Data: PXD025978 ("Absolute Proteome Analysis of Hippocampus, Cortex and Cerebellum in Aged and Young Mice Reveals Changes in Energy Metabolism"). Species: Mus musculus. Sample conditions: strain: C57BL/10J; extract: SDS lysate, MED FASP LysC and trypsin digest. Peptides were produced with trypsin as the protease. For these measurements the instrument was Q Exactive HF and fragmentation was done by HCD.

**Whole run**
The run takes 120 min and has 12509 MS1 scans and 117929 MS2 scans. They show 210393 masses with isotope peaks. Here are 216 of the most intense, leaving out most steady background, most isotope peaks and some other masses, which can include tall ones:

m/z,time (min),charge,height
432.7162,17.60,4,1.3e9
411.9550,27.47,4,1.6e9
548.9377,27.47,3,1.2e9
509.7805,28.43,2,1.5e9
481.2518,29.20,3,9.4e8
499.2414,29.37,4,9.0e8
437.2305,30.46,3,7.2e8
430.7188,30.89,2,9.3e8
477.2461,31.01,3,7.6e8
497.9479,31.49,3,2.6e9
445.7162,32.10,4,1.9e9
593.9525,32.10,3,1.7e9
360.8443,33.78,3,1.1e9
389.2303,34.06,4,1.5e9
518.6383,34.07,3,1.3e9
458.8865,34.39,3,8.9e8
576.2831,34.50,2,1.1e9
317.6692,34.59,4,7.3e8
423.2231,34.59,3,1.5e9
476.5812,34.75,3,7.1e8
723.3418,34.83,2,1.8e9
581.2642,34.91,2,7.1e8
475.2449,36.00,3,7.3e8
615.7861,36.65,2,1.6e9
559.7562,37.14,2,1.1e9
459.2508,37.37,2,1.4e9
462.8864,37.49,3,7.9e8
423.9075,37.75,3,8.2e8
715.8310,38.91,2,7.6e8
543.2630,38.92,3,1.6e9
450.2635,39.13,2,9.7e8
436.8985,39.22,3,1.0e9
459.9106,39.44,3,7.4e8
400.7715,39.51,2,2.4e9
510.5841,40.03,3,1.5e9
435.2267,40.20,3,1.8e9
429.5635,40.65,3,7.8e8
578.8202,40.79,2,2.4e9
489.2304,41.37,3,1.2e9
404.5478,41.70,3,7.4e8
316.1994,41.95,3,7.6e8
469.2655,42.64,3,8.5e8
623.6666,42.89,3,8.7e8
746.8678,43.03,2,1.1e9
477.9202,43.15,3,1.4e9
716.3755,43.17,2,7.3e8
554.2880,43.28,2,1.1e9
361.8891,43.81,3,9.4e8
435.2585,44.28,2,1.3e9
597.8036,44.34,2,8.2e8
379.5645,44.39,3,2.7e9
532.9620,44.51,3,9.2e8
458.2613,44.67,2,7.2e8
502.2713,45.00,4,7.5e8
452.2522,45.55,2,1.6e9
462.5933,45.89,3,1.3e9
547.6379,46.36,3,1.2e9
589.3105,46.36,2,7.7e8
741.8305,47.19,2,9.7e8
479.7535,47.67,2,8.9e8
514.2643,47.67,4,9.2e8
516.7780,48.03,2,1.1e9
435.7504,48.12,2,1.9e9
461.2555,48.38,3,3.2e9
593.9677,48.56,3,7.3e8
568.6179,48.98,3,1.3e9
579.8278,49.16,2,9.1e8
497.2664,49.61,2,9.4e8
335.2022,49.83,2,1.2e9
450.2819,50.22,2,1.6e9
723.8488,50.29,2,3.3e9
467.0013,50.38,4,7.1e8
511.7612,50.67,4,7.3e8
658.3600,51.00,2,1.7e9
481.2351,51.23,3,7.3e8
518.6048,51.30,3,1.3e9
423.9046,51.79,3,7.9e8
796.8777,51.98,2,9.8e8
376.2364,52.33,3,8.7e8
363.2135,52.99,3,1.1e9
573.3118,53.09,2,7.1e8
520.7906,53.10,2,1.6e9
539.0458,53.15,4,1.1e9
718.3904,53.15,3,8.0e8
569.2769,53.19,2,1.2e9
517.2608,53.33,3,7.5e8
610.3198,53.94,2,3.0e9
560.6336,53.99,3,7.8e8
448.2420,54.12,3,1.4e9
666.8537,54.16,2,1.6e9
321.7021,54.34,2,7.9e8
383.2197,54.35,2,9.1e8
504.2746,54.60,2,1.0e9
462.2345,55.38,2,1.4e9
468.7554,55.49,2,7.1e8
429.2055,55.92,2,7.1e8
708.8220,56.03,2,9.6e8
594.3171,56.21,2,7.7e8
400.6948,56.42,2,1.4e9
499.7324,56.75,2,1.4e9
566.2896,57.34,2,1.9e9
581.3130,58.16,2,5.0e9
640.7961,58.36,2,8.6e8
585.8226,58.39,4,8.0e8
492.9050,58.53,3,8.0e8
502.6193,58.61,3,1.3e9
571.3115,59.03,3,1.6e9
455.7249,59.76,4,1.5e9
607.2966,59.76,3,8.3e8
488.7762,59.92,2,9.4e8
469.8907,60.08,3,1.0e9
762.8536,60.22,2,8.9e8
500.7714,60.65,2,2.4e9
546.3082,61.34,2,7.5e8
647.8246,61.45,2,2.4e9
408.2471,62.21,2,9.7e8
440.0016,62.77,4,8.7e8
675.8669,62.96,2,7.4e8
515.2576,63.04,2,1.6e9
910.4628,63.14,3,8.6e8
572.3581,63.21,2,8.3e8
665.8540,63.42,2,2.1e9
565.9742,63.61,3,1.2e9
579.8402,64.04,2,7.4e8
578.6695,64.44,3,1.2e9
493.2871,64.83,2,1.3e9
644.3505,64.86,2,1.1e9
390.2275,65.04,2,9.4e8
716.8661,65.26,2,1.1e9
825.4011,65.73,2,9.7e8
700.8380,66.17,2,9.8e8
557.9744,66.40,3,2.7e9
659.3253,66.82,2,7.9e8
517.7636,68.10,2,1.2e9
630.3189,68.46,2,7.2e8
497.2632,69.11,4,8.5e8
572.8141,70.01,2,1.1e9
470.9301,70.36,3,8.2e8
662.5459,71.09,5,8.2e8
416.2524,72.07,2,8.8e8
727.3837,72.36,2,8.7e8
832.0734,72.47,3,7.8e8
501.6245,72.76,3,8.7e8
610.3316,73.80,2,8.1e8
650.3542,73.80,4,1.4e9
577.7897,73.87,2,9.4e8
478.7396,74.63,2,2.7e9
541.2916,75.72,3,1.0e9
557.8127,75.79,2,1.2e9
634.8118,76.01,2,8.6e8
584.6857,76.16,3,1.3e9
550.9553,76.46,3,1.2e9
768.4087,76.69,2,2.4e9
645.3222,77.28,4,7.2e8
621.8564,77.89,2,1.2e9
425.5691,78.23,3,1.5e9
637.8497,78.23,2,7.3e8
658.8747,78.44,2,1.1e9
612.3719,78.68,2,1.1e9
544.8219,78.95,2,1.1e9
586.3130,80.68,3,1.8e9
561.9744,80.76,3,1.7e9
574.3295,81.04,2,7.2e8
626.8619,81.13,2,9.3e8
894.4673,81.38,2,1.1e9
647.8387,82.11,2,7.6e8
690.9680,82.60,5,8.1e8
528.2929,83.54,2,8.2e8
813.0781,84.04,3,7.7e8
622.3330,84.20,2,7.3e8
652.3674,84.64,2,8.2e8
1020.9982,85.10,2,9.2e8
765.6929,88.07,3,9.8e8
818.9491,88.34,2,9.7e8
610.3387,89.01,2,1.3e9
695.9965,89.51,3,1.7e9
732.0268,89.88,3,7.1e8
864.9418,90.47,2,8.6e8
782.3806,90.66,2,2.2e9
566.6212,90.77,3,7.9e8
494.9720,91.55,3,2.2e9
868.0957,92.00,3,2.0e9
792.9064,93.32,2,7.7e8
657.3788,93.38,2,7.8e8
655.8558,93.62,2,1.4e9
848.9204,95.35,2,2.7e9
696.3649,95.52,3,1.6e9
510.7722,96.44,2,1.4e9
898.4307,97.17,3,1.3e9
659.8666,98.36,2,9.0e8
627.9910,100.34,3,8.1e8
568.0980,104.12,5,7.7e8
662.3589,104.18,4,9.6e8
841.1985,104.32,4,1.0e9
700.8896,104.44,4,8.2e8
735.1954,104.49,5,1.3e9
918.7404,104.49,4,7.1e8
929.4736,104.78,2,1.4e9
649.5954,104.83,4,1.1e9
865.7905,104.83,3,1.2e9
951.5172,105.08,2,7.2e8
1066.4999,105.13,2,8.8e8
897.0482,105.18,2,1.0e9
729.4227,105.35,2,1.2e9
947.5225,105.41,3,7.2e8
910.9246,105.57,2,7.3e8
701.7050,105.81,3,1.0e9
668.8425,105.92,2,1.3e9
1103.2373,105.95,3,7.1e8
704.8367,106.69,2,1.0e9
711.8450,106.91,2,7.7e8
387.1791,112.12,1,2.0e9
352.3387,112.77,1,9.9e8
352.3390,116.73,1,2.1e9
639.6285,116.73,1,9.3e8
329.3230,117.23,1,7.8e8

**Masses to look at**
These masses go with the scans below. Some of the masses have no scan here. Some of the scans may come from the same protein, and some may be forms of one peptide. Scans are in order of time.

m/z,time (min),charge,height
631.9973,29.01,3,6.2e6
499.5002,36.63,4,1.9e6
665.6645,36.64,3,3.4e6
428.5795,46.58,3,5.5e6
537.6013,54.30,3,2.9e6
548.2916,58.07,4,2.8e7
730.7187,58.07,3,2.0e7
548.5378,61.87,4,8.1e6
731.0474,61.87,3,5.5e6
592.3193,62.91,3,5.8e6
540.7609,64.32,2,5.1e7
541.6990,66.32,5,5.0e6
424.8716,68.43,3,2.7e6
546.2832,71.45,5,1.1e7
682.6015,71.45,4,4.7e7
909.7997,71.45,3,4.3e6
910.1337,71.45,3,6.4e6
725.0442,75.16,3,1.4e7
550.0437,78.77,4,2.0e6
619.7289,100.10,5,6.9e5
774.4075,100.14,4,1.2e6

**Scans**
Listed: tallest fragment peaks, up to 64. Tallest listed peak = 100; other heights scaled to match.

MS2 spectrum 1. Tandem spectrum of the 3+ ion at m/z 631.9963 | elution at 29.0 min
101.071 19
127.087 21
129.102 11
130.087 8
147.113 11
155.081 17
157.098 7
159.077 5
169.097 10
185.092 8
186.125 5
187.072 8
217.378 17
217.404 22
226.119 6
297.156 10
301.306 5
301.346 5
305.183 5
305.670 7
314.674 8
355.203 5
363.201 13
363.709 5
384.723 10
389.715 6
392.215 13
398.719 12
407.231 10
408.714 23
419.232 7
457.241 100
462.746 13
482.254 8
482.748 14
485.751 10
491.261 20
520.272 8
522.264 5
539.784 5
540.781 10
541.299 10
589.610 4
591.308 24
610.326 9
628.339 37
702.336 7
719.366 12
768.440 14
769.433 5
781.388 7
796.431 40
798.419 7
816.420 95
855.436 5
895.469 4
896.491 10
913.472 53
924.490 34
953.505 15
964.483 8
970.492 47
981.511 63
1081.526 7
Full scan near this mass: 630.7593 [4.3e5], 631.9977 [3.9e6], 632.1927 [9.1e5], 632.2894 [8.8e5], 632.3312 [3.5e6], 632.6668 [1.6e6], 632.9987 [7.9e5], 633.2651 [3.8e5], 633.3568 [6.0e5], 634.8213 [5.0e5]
Peak annotations: 147.11 (y1+); 305.18 (y3+); 392.22 (y4+); 520.27 (y5+); 591.31 (y6+); 719.37 (y7+); 816.42 (y8+); 408.71 (y8++); 913.47 (y9+); 457.24 (y9++); 970.49 (y10+); 485.75 (y10++); 185.09 (b2+); 628.34 (b6+); 314.67 (b6++); 363.20 (b7++); 796.43 (b8+); 398.72 (b8++); 924.49 (b9+); 462.75 (b9++); 981.51 (b10+); 491.26 (b10++); 539.78 (b11++); 129.10 (y1-H2O+); 130.09 (y1-NH3+); 702.34 (y7-NH3+); 798.42 (y8-H2O+); 895.47 (y9-H2O+); 1081.53 (y11-NH3+); 540.78 (y11-H2O++); 610.33 (b6-H2O+); 305.67 (b6-H2O++); 389.72 (b8-H2O++); 964.48 (b10-NH3+); 482.25 (b10-H2O++); 482.75 (b10-NH3++); 157.10 (a2+); 768.44 (a8+); 896.49 (a9+); 127.09 (int. GP-CO); 155.08 (int. GP); 159.08 (int. SA); 169.10 (int. PA); 226.12 (int. PQ); 297.16 (int. PAQ); 522.26 (int. PPQAQ); 101.07 (Q immonium)
Peptide call: SPSRLSPAQGPPQAQSSAK
Probability: 99%

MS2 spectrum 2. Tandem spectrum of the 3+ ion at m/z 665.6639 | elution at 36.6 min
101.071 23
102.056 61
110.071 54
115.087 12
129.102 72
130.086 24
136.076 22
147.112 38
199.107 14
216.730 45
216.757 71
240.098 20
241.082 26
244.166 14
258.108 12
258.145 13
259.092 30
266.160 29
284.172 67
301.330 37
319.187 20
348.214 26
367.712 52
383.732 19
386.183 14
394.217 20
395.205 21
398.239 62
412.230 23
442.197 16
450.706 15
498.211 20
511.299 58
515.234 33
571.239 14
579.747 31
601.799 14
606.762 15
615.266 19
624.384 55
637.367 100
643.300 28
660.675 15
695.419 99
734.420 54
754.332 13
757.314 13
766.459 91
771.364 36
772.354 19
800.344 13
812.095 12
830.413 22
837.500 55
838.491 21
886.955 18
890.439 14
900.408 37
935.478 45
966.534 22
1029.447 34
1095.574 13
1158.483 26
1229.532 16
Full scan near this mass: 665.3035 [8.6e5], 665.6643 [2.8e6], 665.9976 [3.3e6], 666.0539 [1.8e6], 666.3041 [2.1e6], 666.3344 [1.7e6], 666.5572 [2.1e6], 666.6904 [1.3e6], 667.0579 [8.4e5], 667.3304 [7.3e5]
Peak annotations: 147.11 (y1+); 284.17 (y2+); 412.23 (y3+); 511.30 (y4+); 624.38 (y5+); 695.42 (y6+); 348.21 (y6++); 766.46 (y7+); 383.73 (y7++); 837.50 (y8+); 966.53 (y9+); 1095.57 (y10+); 258.15 (b2+); 643.30 (b5+); 771.36 (b6+); 386.18 (b6++); 900.41 (b7+); 450.71 (b7++); 1029.45 (b8+); 515.23 (b8++); 1158.48 (b9+); 579.75 (b9++); 1229.53 (b10+); 615.27 (b10++); 129.10 (y1-H2O+); 130.09 (y1-NH3+); 266.16 (y2-H2O+); 394.22 (y3-H2O+); 395.21 (y3-NH3+); 498.21 (b4-NH3+); 754.33 (b6-NH3+); 442.20 (b7-NH3++); 571.24 (b9-NH3++); 606.76 (b10-NH3++); 240.10 (int. EQ-H2O); 241.08 (int. EE-H2O); 258.11 (int. EQ); 259.09 (int. EE); 101.07 (Q immonium); 102.06 (E immonium); 110.07 (H immonium)
Peptide call: KEEQQQEEEAAALVQHK
Probability: 99%

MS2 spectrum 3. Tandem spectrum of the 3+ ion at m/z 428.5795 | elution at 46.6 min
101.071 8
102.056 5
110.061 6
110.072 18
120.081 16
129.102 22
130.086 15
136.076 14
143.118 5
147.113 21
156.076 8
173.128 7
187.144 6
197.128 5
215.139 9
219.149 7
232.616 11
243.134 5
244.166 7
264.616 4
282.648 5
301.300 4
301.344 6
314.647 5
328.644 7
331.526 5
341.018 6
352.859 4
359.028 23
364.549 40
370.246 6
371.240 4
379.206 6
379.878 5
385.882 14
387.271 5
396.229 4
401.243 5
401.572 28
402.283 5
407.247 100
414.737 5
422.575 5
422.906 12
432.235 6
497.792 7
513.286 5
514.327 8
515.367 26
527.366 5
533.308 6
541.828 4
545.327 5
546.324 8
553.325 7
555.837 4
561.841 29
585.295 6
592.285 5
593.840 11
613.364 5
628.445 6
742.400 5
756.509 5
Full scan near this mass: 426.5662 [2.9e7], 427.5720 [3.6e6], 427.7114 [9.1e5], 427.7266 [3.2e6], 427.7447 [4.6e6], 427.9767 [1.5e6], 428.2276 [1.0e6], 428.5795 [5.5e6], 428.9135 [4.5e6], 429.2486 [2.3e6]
Peak annotations: 147.11 (y1+); 515.37 (y4+); 628.45 (y5+); 756.51 (y6+); 129.10 (y1-H2O+); 130.09 (y1-NH3+); 370.25 (y6-NH3++); 422.58 (precursor-H2O+++); 422.91 (precursor-NH3+++); 101.07 (Q immonium)
Peptide call: MANNPQIVIRK
Probability: 90%

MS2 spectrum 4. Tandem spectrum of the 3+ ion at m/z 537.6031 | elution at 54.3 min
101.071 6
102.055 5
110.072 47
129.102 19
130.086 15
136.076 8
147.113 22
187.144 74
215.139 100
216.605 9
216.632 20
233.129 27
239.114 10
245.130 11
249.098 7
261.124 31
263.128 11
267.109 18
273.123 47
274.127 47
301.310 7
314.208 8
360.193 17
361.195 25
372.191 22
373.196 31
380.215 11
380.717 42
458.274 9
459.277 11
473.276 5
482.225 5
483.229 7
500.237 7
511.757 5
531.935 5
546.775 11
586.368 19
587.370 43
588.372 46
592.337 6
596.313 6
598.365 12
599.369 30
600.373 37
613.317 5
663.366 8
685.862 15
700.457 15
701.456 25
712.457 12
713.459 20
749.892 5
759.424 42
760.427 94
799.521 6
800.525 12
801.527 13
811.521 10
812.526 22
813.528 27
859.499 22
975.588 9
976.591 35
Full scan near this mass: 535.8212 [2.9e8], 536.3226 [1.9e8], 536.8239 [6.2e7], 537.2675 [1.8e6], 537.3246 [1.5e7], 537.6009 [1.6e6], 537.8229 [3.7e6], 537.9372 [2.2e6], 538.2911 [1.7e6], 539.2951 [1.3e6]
Peak annotations: none made
Peptide call: none found

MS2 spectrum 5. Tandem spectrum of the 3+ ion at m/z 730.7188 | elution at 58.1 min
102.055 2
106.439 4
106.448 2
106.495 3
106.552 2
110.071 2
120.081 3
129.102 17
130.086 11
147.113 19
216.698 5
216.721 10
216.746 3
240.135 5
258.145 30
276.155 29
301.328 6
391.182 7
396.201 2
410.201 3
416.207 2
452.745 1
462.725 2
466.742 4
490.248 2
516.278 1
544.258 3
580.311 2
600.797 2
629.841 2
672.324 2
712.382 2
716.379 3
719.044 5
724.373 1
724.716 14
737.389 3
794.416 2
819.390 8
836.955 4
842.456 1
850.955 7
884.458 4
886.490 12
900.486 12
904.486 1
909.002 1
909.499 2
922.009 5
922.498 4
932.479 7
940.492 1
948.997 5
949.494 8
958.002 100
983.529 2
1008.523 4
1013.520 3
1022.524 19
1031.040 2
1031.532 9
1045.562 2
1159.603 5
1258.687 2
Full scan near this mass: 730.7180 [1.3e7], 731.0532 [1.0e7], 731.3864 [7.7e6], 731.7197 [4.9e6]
Peak annotations: 147.11 (y1+); 276.16 (y2+); 391.18 (y3+); 490.25 (y4+); 1045.56 (y10+); 1159.60 (y11+); 580.31 (y11++); 1258.69 (y12+); 629.84 (y12++); 416.21 (b3+); 672.32 (b6+); 819.39 (b7+); 410.20 (b7++); 932.48 (b8+); 466.74 (b8++); 1031.53 (b9+); 516.28 (b9++); 737.39 (b13++); 794.42 (b15++); 850.96 (b16++); 900.49 (b17++); 958.00 (b18++); 1022.52 (b19++); 129.10 (y1-H2O+); 130.09 (y1-NH3+); 258.15 (y2-H2O+); 949.00 (b18-H2O++); 949.49 (b18-NH3++); 904.49 (a8+); 724.72 (precursor-H2O+++); 102.06 (E immonium); 120.08 (F immonium)
Peptide call: QMRQGAFLVNTARGGLVDEK
Probability: 99%

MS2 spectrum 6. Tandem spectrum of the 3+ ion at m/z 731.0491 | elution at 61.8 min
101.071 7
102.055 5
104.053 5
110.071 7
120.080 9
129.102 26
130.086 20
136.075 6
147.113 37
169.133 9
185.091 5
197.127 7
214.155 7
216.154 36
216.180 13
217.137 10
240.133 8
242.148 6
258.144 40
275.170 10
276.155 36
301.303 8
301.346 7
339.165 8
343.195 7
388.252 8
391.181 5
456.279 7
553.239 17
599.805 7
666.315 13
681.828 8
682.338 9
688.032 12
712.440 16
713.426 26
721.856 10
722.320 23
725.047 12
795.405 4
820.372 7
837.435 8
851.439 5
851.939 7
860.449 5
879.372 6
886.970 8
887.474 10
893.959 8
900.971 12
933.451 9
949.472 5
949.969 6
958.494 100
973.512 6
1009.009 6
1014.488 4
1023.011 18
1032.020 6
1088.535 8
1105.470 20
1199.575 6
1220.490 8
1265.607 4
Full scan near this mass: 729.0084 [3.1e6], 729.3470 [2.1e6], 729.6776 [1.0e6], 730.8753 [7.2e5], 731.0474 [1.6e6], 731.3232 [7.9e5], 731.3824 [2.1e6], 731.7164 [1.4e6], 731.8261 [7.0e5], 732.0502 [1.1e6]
Peak annotations: 147.11 (y1+); 276.16 (y2+); 391.18 (y3+); 1032.02 (y19++); 820.37 (b7+); 933.45 (b8+); 851.44 (b16++); 900.97 (b17++); 958.49 (b18++); 1023.01 (b19++); 129.10 (y1-H2O+); 130.09 (y1-NH3+); 258.14 (y2-H2O+); 949.47 (b18-H2O++); 949.97 (b18-NH3++); 1014.49 (b19-NH3++); 101.07 (a1+); 725.05 (precursor-H2O+++); 102.06 (E immonium); 104.05 (M immonium); 120.08 (F immonium); 851.94 (b16++ M+1)
Peptide call: QMRQ(deam)GAFLVNTARGGLVDEK
Probability: 45%
Lower-ranked matches: Q(deam)MRQGAFLVNTARGGLVDEK - 35%
Too few site-determining ions to place the modification firmly.

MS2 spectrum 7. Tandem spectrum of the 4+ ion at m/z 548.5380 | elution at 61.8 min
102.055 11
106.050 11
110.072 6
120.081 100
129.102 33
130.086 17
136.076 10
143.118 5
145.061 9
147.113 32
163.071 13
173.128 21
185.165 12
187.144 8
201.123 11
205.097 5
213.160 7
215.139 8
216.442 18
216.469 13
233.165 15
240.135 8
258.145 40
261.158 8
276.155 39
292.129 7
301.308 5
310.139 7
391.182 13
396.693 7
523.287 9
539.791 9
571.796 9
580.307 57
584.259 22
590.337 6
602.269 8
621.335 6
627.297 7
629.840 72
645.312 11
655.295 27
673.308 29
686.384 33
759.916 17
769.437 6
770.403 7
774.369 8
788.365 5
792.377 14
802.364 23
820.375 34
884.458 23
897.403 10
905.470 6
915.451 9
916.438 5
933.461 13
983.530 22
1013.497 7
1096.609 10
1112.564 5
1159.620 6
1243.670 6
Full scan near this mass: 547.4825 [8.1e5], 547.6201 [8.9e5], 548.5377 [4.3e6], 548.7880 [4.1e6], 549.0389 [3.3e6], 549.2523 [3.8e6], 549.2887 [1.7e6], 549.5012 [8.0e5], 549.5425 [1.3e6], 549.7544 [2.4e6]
Against scan 5, the neutral mass is about 0.99 Da heavier. Shared peaks include that scan's y1+, y2+, y3+, y11++ and y12++. Shifted by that mass: that scan's b6+ to 673.31, b7+ to 820.38, b8+ to 933.46.
Peak annotations: 147.11 (y1+); 276.16 (y2+); 391.18 (y3+); 523.29 (y10++); 580.31 (y11++); 629.84 (y12++); 686.38 (y13++); 759.92 (y14++); 602.27 (b5+); 673.31 (b6+); 820.38 (b7+); 933.46 (b8+); 129.10 (y1-H2O+); 130.09 (y1-NH3+); 258.15 (y2-H2O+); 571.80 (y11-NH3++); 584.26 (b5-H2O+); 655.30 (b6-H2O+); 802.36 (b7-H2O+); 915.45 (b8-H2O+); 916.44 (b8-NH3+); 102.06 (a1+); 645.31 (a6+); 792.38 (a7+); 905.47 (a8+); 185.17 (int. LV-CO); 213.16 (int. LV); 233.17 (int. FL-CO); 261.16 (int. FL); 120.08 (F immonium)
Peptide call: Q(deam)MRQGAFLVNTARGGLVDEK
Probability: 70%
Lower-ranked matches: QMRQ(deam)GAFLVNTARGGLVDEK - 15%
Too few site-determining ions to place the modification firmly.

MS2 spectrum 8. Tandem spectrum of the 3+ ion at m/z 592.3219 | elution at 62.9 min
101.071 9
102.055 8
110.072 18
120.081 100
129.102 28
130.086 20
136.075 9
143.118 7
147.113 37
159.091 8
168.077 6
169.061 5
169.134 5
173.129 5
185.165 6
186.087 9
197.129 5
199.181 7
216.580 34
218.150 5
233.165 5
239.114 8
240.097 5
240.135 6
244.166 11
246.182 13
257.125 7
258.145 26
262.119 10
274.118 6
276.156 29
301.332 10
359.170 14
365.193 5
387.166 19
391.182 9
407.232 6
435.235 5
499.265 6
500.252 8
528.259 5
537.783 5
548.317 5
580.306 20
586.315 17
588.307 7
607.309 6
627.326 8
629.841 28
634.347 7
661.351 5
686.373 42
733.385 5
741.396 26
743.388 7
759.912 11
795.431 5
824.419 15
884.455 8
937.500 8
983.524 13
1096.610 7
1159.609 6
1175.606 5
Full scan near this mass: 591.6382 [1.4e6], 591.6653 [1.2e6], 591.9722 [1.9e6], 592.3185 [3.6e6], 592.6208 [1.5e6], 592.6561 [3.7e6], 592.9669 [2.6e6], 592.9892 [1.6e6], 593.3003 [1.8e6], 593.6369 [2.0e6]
Relative to scan 5, the neutral mass is about 415.19 Da lighter. Shared peaks include that scan's y1+, y2+, y3+, y11+, y11++ and y12++.
Peak annotations: 147.11 (y1+); 276.16 (y2+); 391.18 (y3+); 1159.61 (y11+); 580.31 (y11++); 629.84 (y12++); 686.37 (y13++); 759.91 (y14++); 795.43 (y15++); 186.09 (b2+); 257.13 (b3+); 129.10 (y1-H2O+); 130.09 (y1-NH3+); 258.15 (y2-H2O+); 168.08 (b2-H2O+); 169.06 (b2-NH3+); 239.11 (b3-H2O+); 240.10 (b3-NH3+); 387.17 (b4-NH3+); 499.27 (b5-H2O+); 500.25 (b5-NH3+); 884.46 (b9-H2O+); 634.35 (b13-H2O++); 741.40 (b15-H2O++); 101.07 (a1+); 586.32 (precursor-H2O+++); 102.06 (E immonium); 120.08 (F immonium)
Peptide call: QGAFLVNTARGGLVDEK
Probability: 99%

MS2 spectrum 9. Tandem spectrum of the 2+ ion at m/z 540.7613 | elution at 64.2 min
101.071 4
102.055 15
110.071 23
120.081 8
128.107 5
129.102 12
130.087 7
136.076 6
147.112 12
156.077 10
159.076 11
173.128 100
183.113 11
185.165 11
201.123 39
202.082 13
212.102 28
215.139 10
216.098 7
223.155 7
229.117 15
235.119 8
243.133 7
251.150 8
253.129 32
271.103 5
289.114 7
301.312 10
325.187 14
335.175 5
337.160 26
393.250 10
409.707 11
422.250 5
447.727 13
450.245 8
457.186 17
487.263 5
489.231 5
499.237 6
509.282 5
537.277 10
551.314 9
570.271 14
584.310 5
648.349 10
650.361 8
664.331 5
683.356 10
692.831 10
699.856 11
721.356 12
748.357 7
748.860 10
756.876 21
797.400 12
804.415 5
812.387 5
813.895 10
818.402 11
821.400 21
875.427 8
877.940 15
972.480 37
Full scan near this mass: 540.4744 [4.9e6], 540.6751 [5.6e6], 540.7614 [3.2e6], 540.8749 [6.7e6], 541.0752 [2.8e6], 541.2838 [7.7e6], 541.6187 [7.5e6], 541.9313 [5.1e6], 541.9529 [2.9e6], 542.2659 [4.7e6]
Peak annotations: 156.08 (y1+); 253.13 (y2+); 457.19 (y4+); 570.27 (y5+); 683.36 (y6+); 797.40 (y7+); 447.73 (y8++); 235.12 (y2-H2O+); 159.08 (a2+); 110.07 (H immonium)
Peptide call: DAPNLICTPH
Probability: 99%

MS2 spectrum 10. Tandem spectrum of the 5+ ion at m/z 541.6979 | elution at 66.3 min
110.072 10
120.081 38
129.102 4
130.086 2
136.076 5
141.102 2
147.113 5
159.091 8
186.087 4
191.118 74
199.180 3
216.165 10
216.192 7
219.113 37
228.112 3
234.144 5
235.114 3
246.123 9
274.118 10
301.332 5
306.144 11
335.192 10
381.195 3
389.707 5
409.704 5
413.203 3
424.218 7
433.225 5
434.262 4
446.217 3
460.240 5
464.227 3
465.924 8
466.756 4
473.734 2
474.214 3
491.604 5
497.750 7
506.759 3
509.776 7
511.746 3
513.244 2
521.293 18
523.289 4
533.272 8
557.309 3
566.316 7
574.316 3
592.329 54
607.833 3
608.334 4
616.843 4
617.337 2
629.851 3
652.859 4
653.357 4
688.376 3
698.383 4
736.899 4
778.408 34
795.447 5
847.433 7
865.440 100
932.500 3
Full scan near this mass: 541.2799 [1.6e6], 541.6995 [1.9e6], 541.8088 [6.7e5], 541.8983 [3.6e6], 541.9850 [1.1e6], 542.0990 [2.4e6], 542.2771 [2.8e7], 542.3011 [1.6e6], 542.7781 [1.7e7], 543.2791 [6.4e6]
Peak annotations: 795.45 (y7+); 932.50 (y8+); 466.76 (y8++); 652.86 (y12++); 688.38 (y13++); 736.90 (y14++); 491.60 (y14+++); 460.24 (b8++); 509.78 (b9++); 566.32 (b10++); 616.84 (b11++); 557.31 (b10-H2O++); 607.83 (b11-H2O++); 608.33 (b11-NH3++); 110.07 (H immonium); 653.36 (y12++ M+1)
Peptide call: HPAQLRTDVLTPAGTTIHGLHALER
Probability: 90%
Probably mixed in: AFSWASVTSK [z=2] - 147.11 (y1+); 219.11 (b2+); 234.14 (y2+); 306.14 (b3+); 335.19 (y3+); 434.26 (y4+); 521.29 (y5+); 592.33 (y6+); 778.41 (y7+); 865.44 (y8+)

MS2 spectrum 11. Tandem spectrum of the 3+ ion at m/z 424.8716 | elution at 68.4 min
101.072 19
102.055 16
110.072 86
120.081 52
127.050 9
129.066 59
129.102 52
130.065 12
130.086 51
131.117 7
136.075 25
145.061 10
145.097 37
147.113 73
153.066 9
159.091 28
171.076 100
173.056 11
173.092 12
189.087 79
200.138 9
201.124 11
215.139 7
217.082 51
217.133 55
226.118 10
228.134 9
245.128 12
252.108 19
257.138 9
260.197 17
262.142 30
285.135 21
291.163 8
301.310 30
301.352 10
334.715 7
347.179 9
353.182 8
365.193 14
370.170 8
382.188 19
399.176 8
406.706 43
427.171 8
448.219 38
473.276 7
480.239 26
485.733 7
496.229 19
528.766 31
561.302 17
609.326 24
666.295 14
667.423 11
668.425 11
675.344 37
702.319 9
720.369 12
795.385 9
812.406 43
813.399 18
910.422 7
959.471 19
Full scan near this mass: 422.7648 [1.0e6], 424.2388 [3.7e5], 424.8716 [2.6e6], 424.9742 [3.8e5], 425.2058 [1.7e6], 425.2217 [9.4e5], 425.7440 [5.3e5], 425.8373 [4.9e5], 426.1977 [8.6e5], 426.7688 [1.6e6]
Peak annotations: 147.11 (y1+); 262.14 (y2+); 448.22 (y3+); 561.30 (y4+); 675.34 (y5+); 812.41 (y6+); 406.71 (y6++); 959.47 (y7+); 480.24 (y7++); 528.77 (y8++); 217.08 (b2+); 129.10 (y1-H2O+); 130.09 (y1-NH3+); 795.39 (y6-NH3+); 189.09 (a2+); 200.14 (int. NI-CO); 217.13 (int. PF-CO); 228.13 (int. NI); 245.13 (int. PF); 252.11 (int. HN); 257.14 (int. FH-CO); 285.14 (int. FH); 365.19 (int. HNI); 382.19 (int. PFH); 399.18 (int. FHN); 496.23 (int. PFHN); 110.07 (H immonium); 120.08 (F immonium); 159.09 (W immonium)
Peptide call: TDPFHNIWDK
Probability: 99%

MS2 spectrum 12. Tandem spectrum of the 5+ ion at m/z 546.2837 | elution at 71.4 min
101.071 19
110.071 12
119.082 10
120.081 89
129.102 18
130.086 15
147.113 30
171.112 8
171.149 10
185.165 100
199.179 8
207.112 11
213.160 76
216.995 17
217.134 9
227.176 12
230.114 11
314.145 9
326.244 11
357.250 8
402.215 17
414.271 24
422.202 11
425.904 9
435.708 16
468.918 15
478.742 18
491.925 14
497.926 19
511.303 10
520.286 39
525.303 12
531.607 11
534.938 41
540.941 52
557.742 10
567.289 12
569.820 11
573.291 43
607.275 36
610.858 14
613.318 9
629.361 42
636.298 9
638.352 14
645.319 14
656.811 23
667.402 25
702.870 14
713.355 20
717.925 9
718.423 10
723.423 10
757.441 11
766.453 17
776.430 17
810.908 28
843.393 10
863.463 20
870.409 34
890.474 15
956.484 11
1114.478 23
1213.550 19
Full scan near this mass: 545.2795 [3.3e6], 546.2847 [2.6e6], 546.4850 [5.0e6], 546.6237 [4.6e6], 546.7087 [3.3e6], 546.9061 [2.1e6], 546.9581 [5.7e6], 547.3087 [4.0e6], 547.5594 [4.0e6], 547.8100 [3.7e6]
Peak annotations: 147.11 (y1+); 357.25 (y3+); 414.27 (y4+); 629.36 (y6+); 776.43 (y7+); 863.46 (y8+); 520.29 (b10++); 569.82 (b11++); 638.35 (b12++); 425.90 (b12+++); 702.87 (b13++); 468.92 (b13+++); 497.93 (b14+++); 810.91 (b15++); 540.94 (b15+++); 573.29 (b16+++); 129.10 (y1-H2O+); 130.09 (y1-NH3+); 525.30 (y5-NH3+); 101.07 (Q immonium); 110.07 (H immonium); 120.08 (F immonium)
Peptide call: EGRIRGAALDVHESEPFSFSQGPLK
Probability: 99%

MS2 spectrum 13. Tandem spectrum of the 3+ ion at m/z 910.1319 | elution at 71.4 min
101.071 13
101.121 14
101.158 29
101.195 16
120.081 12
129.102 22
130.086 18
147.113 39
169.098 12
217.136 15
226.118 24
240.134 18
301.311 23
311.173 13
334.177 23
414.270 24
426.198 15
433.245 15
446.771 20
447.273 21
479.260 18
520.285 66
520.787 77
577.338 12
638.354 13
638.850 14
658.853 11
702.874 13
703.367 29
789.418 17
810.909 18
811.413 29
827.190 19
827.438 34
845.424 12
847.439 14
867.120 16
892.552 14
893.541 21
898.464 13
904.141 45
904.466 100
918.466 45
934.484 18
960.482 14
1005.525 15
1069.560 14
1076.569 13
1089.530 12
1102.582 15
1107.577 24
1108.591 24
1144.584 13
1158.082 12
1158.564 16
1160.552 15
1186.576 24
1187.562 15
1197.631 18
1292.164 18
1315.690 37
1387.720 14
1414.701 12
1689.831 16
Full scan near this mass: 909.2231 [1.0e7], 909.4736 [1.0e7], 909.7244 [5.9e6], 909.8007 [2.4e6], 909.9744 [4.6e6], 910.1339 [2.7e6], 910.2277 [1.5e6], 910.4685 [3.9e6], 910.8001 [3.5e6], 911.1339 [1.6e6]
Peak annotations: 147.11 (y1+); 414.27 (y4+); 1689.83 (y15+); 845.42 (y15++); 867.12 (y24+++); 520.29 (b10++); 638.35 (b12++); 702.87 (b13++); 810.91 (b15++); 1186.58 (b22++); 129.10 (y1-H2O+); 130.09 (y1-NH3+); 1387.72 (b13-NH3+); 904.14 (precursor-H2O+++); 904.47 (precursor-NH3+++); 120.08 (F immonium); 520.79 (b10++ M+1); 638.85 (b12++ M+1); 811.41 (b15++ M+1)
Peptide call: EGRIRGAALDVHESEPFSFSQ(deam)GPLK
Probability: 15%
Lower-ranked matches: EGRIRGAALDVHESEPFSFSQGPLK selected as M+1 - 15%

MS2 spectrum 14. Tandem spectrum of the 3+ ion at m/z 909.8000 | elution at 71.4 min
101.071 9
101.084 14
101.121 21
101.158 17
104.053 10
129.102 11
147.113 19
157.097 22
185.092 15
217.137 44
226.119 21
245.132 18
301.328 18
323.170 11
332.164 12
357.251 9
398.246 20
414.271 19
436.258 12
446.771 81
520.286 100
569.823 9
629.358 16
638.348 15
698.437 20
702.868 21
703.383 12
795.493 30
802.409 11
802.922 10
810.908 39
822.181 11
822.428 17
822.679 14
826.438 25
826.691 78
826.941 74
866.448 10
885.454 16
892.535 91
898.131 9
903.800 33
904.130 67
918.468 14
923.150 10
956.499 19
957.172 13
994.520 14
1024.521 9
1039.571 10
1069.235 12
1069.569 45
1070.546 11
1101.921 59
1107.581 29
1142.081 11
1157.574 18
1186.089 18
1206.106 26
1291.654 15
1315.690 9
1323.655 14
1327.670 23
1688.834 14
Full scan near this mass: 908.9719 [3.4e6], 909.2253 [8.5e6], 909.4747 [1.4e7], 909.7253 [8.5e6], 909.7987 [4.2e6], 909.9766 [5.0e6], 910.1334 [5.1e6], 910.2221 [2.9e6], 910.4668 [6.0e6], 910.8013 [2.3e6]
The same neutral mass as scan 12, at another charge and at about the same time. Recurring here: scan 12's b11++, b12++, b13++, b15++, y1+, y3+, y4+ and y6+.
Peak annotations: 147.11 (y1+); 357.25 (y3+); 414.27 (y4+); 629.36 (y6+); 1107.58 (y10+); 1323.66 (y12+); 1688.83 (y15+); 1039.57 (b10+); 520.29 (b10++); 569.82 (b11++); 638.35 (b12++); 702.87 (b13++); 810.91 (b15++); 1157.57 (b21++); 1186.09 (b22++); 129.10 (y1-H2O+); 802.41 (b15-NH3++); 903.80 (precursor-H2O+++); 904.13 (precursor-NH3+++); 101.07 (Q immonium)
Peptide call: EGRIRGAALDVHESEPFSFSQGPLK
Probability: 90%

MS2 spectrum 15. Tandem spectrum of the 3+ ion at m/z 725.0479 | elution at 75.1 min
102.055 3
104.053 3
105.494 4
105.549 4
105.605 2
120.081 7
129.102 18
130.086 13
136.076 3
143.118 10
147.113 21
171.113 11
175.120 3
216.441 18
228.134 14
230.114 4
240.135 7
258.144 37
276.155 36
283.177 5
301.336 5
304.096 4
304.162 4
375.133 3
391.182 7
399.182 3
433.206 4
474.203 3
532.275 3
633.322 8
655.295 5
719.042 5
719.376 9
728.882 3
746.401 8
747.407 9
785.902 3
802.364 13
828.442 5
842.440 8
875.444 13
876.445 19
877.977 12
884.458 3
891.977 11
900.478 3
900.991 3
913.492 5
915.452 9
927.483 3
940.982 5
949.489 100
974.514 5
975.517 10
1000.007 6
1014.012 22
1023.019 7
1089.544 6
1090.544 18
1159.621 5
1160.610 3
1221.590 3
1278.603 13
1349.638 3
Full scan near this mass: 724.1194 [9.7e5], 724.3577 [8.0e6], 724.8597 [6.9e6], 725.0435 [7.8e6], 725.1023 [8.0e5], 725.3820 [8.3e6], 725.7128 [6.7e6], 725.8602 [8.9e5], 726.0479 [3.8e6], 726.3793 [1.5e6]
Relative to scan 5, the neutral mass is about 17.01 Da lighter. Recurring here: that scan's y1+, y2+, y3+ and y11+. Moved by the same mass, divided by the ion's charge: scan 5's b7+ to 802.36, b8+ to 915.45, b13++ to 728.88, b15++ to 785.90, b16++ to 842.44.
Peak annotations: 147.11 (y1+); 276.16 (y2+); 391.18 (y3+); 1159.62 (y11+); 399.18 (b3+); 655.30 (b6+); 802.36 (b7+); 915.45 (b8+); 728.88 (b13++); 785.90 (b15++); 842.44 (b16++); 891.98 (b17++); 949.49 (b18++); 1014.01 (b19++); 129.10 (y1-H2O+); 130.09 (y1-NH3+); 258.14 (y2-H2O+); 927.48 (y9-NH3+); 940.98 (b18-NH3++); 719.04 (precursor-H2O+++); 719.38 (precursor-NH3+++); 102.06 (E immonium); 104.05 (M immonium); 120.08 (F immonium)
Peptide call: (pyro)-QMRQGAFLVNTARGGLVDEK
Probability: 99%
Probably mixed in: VAGMDVELTVEER [z=2] - 171.11 (b2+); 175.12 (y1+); 228.13 (b3+); 304.16 (y2+); 433.21 (y3+); 474.20 (b5+); 532.28 (y4+); 633.32 (y5+); 746.40 (y6+); 875.44 (y7+); 974.51 (y8+); 1089.54 (y9+)

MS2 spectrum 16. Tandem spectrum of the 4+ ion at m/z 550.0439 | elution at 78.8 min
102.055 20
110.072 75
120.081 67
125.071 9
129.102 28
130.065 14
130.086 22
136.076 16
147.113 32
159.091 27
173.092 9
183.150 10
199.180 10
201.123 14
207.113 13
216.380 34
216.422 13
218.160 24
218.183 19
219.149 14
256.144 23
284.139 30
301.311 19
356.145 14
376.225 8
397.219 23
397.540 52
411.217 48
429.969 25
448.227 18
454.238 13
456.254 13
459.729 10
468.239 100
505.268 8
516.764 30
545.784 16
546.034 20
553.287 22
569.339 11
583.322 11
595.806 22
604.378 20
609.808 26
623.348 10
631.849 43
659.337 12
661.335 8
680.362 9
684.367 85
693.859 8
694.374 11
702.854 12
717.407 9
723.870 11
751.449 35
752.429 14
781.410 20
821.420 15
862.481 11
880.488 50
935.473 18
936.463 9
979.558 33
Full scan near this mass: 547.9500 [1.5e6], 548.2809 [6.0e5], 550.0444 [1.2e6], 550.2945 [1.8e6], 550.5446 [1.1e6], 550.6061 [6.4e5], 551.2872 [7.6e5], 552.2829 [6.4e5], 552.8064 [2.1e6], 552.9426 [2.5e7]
Peak annotations: 147.11 (y1+); 604.38 (y5+); 751.45 (y6+); 376.23 (y6++); 880.49 (y7+); 979.56 (y8+); 583.32 (y9++); 631.85 (y10++); 505.27 (y12+++); 456.25 (b4+); 569.34 (b5+); 684.37 (b6+); 821.42 (b7+); 411.22 (b7++); 935.47 (b8+); 468.24 (b8++); 516.76 (b9++); 609.81 (b10++); 659.34 (b11++); 129.10 (y1-H2O+); 130.09 (y1-NH3+); 862.48 (y7-H2O+); 680.36 (y11-NH3++); 459.73 (b8-NH3++); 545.78 (precursor-NH3++++); 201.12 (int. LS); 256.14 (int. PW-CO); 284.14 (int. PW); 102.06 (E immonium); 110.07 (H immonium); 120.08 (F immonium); 159.09 (W immonium); 546.03 (precursor-NH3++++ M+1)
Peptide call: RLEGIDHNPWVEFTRLSK
Probability: 99%

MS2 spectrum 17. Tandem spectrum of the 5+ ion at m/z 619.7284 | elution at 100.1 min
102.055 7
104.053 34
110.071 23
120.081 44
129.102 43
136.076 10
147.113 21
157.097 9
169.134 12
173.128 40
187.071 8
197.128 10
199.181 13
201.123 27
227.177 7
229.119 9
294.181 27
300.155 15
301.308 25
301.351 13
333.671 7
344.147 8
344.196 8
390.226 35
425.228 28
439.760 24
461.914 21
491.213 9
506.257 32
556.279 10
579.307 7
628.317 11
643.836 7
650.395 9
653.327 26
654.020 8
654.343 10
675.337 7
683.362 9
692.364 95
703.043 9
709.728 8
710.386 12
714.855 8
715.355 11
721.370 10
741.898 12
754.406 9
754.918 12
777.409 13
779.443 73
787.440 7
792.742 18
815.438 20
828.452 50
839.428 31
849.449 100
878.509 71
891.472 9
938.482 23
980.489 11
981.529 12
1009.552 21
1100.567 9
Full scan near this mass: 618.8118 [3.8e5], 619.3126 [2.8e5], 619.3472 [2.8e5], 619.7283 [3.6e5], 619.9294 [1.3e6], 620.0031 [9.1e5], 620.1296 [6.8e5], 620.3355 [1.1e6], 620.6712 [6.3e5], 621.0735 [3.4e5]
Peak annotations: 147.11 (y1+); 579.31 (y10++); 643.84 (y11++); 692.36 (y12++); 461.91 (y12+++); 741.90 (y13++); 777.41 (y14++); 891.47 (y16++); 710.39 (b6+); 839.43 (b7+); 938.48 (b8+); 714.86 (b12++); 129.10 (y1-H2O+); 683.36 (y12-H2O++); 300.16 (int. DLA); 344.15 (int. VDE); 491.21 (int. DEVF); 102.06 (E immonium); 110.07 (H immonium); 120.08 (F immonium); 715.36 (b12++ M+1)
Peptide call: LREPVDEVFDLDLAVPETTRLDSSLHK
Probability: 90%

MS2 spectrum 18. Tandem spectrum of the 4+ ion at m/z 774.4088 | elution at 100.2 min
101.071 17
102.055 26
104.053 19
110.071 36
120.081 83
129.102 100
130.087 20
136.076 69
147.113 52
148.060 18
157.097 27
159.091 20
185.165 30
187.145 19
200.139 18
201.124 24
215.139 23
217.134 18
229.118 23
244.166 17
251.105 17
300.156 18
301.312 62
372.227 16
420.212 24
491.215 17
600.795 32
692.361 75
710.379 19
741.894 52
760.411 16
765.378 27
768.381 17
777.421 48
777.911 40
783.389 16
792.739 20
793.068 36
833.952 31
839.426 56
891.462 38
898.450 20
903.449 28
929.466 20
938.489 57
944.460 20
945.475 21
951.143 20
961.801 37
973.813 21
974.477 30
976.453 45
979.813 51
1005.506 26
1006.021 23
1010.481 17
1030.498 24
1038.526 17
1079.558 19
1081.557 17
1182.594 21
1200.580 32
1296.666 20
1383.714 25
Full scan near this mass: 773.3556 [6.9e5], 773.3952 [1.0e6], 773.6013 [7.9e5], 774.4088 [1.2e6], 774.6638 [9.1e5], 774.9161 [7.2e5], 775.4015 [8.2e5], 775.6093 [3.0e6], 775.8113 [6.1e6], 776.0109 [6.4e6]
Same neutral mass as scan 17, in a different charge state and at about the same time. Shared peaks include that scan's b6+, b7+, b8+, y1+, y12++, y13++, y14++ and y16++.
Peak annotations: 147.11 (y1+); 1383.71 (y12+); 692.36 (y12++); 741.89 (y13++); 777.42 (y14++); 833.95 (y15++); 891.46 (y16++); 710.38 (b6+); 839.43 (b7+); 420.21 (b7++); 938.49 (b8+); 1200.58 (b10+); 600.80 (b10++); 129.10 (y1-H2O+); 130.09 (y1-NH3+); 102.06 (E immonium); 110.07 (H immonium); 120.08 (F immonium)
Peptide call: LREPVDEVFDLDLAVPETTRLDSSLHK
Probability: 90%

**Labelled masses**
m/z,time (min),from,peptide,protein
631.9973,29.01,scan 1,SPSRLSPAQGPPQAQSSAK,Wdr91
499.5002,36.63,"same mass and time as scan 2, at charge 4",KEEQQQEEEAAALVQHK,Wdr91
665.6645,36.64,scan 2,KEEQQQEEEAAALVQHK,Wdr91
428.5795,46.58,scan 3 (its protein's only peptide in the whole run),MANNPQIVIRK,Septin4 (rests on one peptide)
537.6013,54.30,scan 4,unassigned,-
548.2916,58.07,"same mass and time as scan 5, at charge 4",QMRQGAFLVNTARGGLVDEK,Ctbp1
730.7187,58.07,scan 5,QMRQGAFLVNTARGGLVDEK,Ctbp1
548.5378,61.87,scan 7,Q(deam)MRQGAFLVNTARGGLVDEK (site uncertain),Ctbp1
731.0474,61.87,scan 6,QMRQ(deam)GAFLVNTARGGLVDEK (site uncertain),Ctbp1
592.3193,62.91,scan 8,QGAFLVNTARGGLVDEK,Ctbp1
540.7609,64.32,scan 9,DAPNLICTPH,Ctbp1 (or a close relative)
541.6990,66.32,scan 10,HPAQLRTDVLTPAGTTIHGLHALER,Pycr3
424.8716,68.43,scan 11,TDPFHNIWDK,Ptdss2
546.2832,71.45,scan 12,EGRIRGAALDVHESEPFSFSQGPLK,Ctbp1
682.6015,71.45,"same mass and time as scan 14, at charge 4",EGRIRGAALDVHESEPFSFSQGPLK,Ctbp1
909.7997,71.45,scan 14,EGRIRGAALDVHESEPFSFSQGPLK,Ctbp1
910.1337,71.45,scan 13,EGRIRGAALDVHESEPFSFSQ(deam)GPLK (only a guess),"Ctbp1, if the peptide is right"
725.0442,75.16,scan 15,(pyro)-QMRQGAFLVNTARGGLVDEK,Ctbp1
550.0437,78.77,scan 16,RLEGIDHNPWVEFTRLSK,Kyat1
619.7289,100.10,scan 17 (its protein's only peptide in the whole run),LREPVDEVFDLDLAVPETTRLDSSLHK,Samd14 (rests on one peptide)
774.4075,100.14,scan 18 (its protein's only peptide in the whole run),LREPVDEVFDLDLAVPETTRLDSSLHK,Samd14 (rests on one peptide)

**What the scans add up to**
- Scans 1 and 2: 2 peptides of WD repeat-containing protein 91 (Wdr91, Q7TMQ7). These scans cover residues 211-227 and 273-291 of its 748 residues.
- Scans 5, 6, 7, 8, 9, 12, 14 and 15: 4 peptides of C-terminal-binding protein 1 (Ctbp1, O88712). These scans cover residues 254-273 and 281-315 of its 441 residues. 1 of the peptides could also come from a close relative. Scan 13 may belong here too.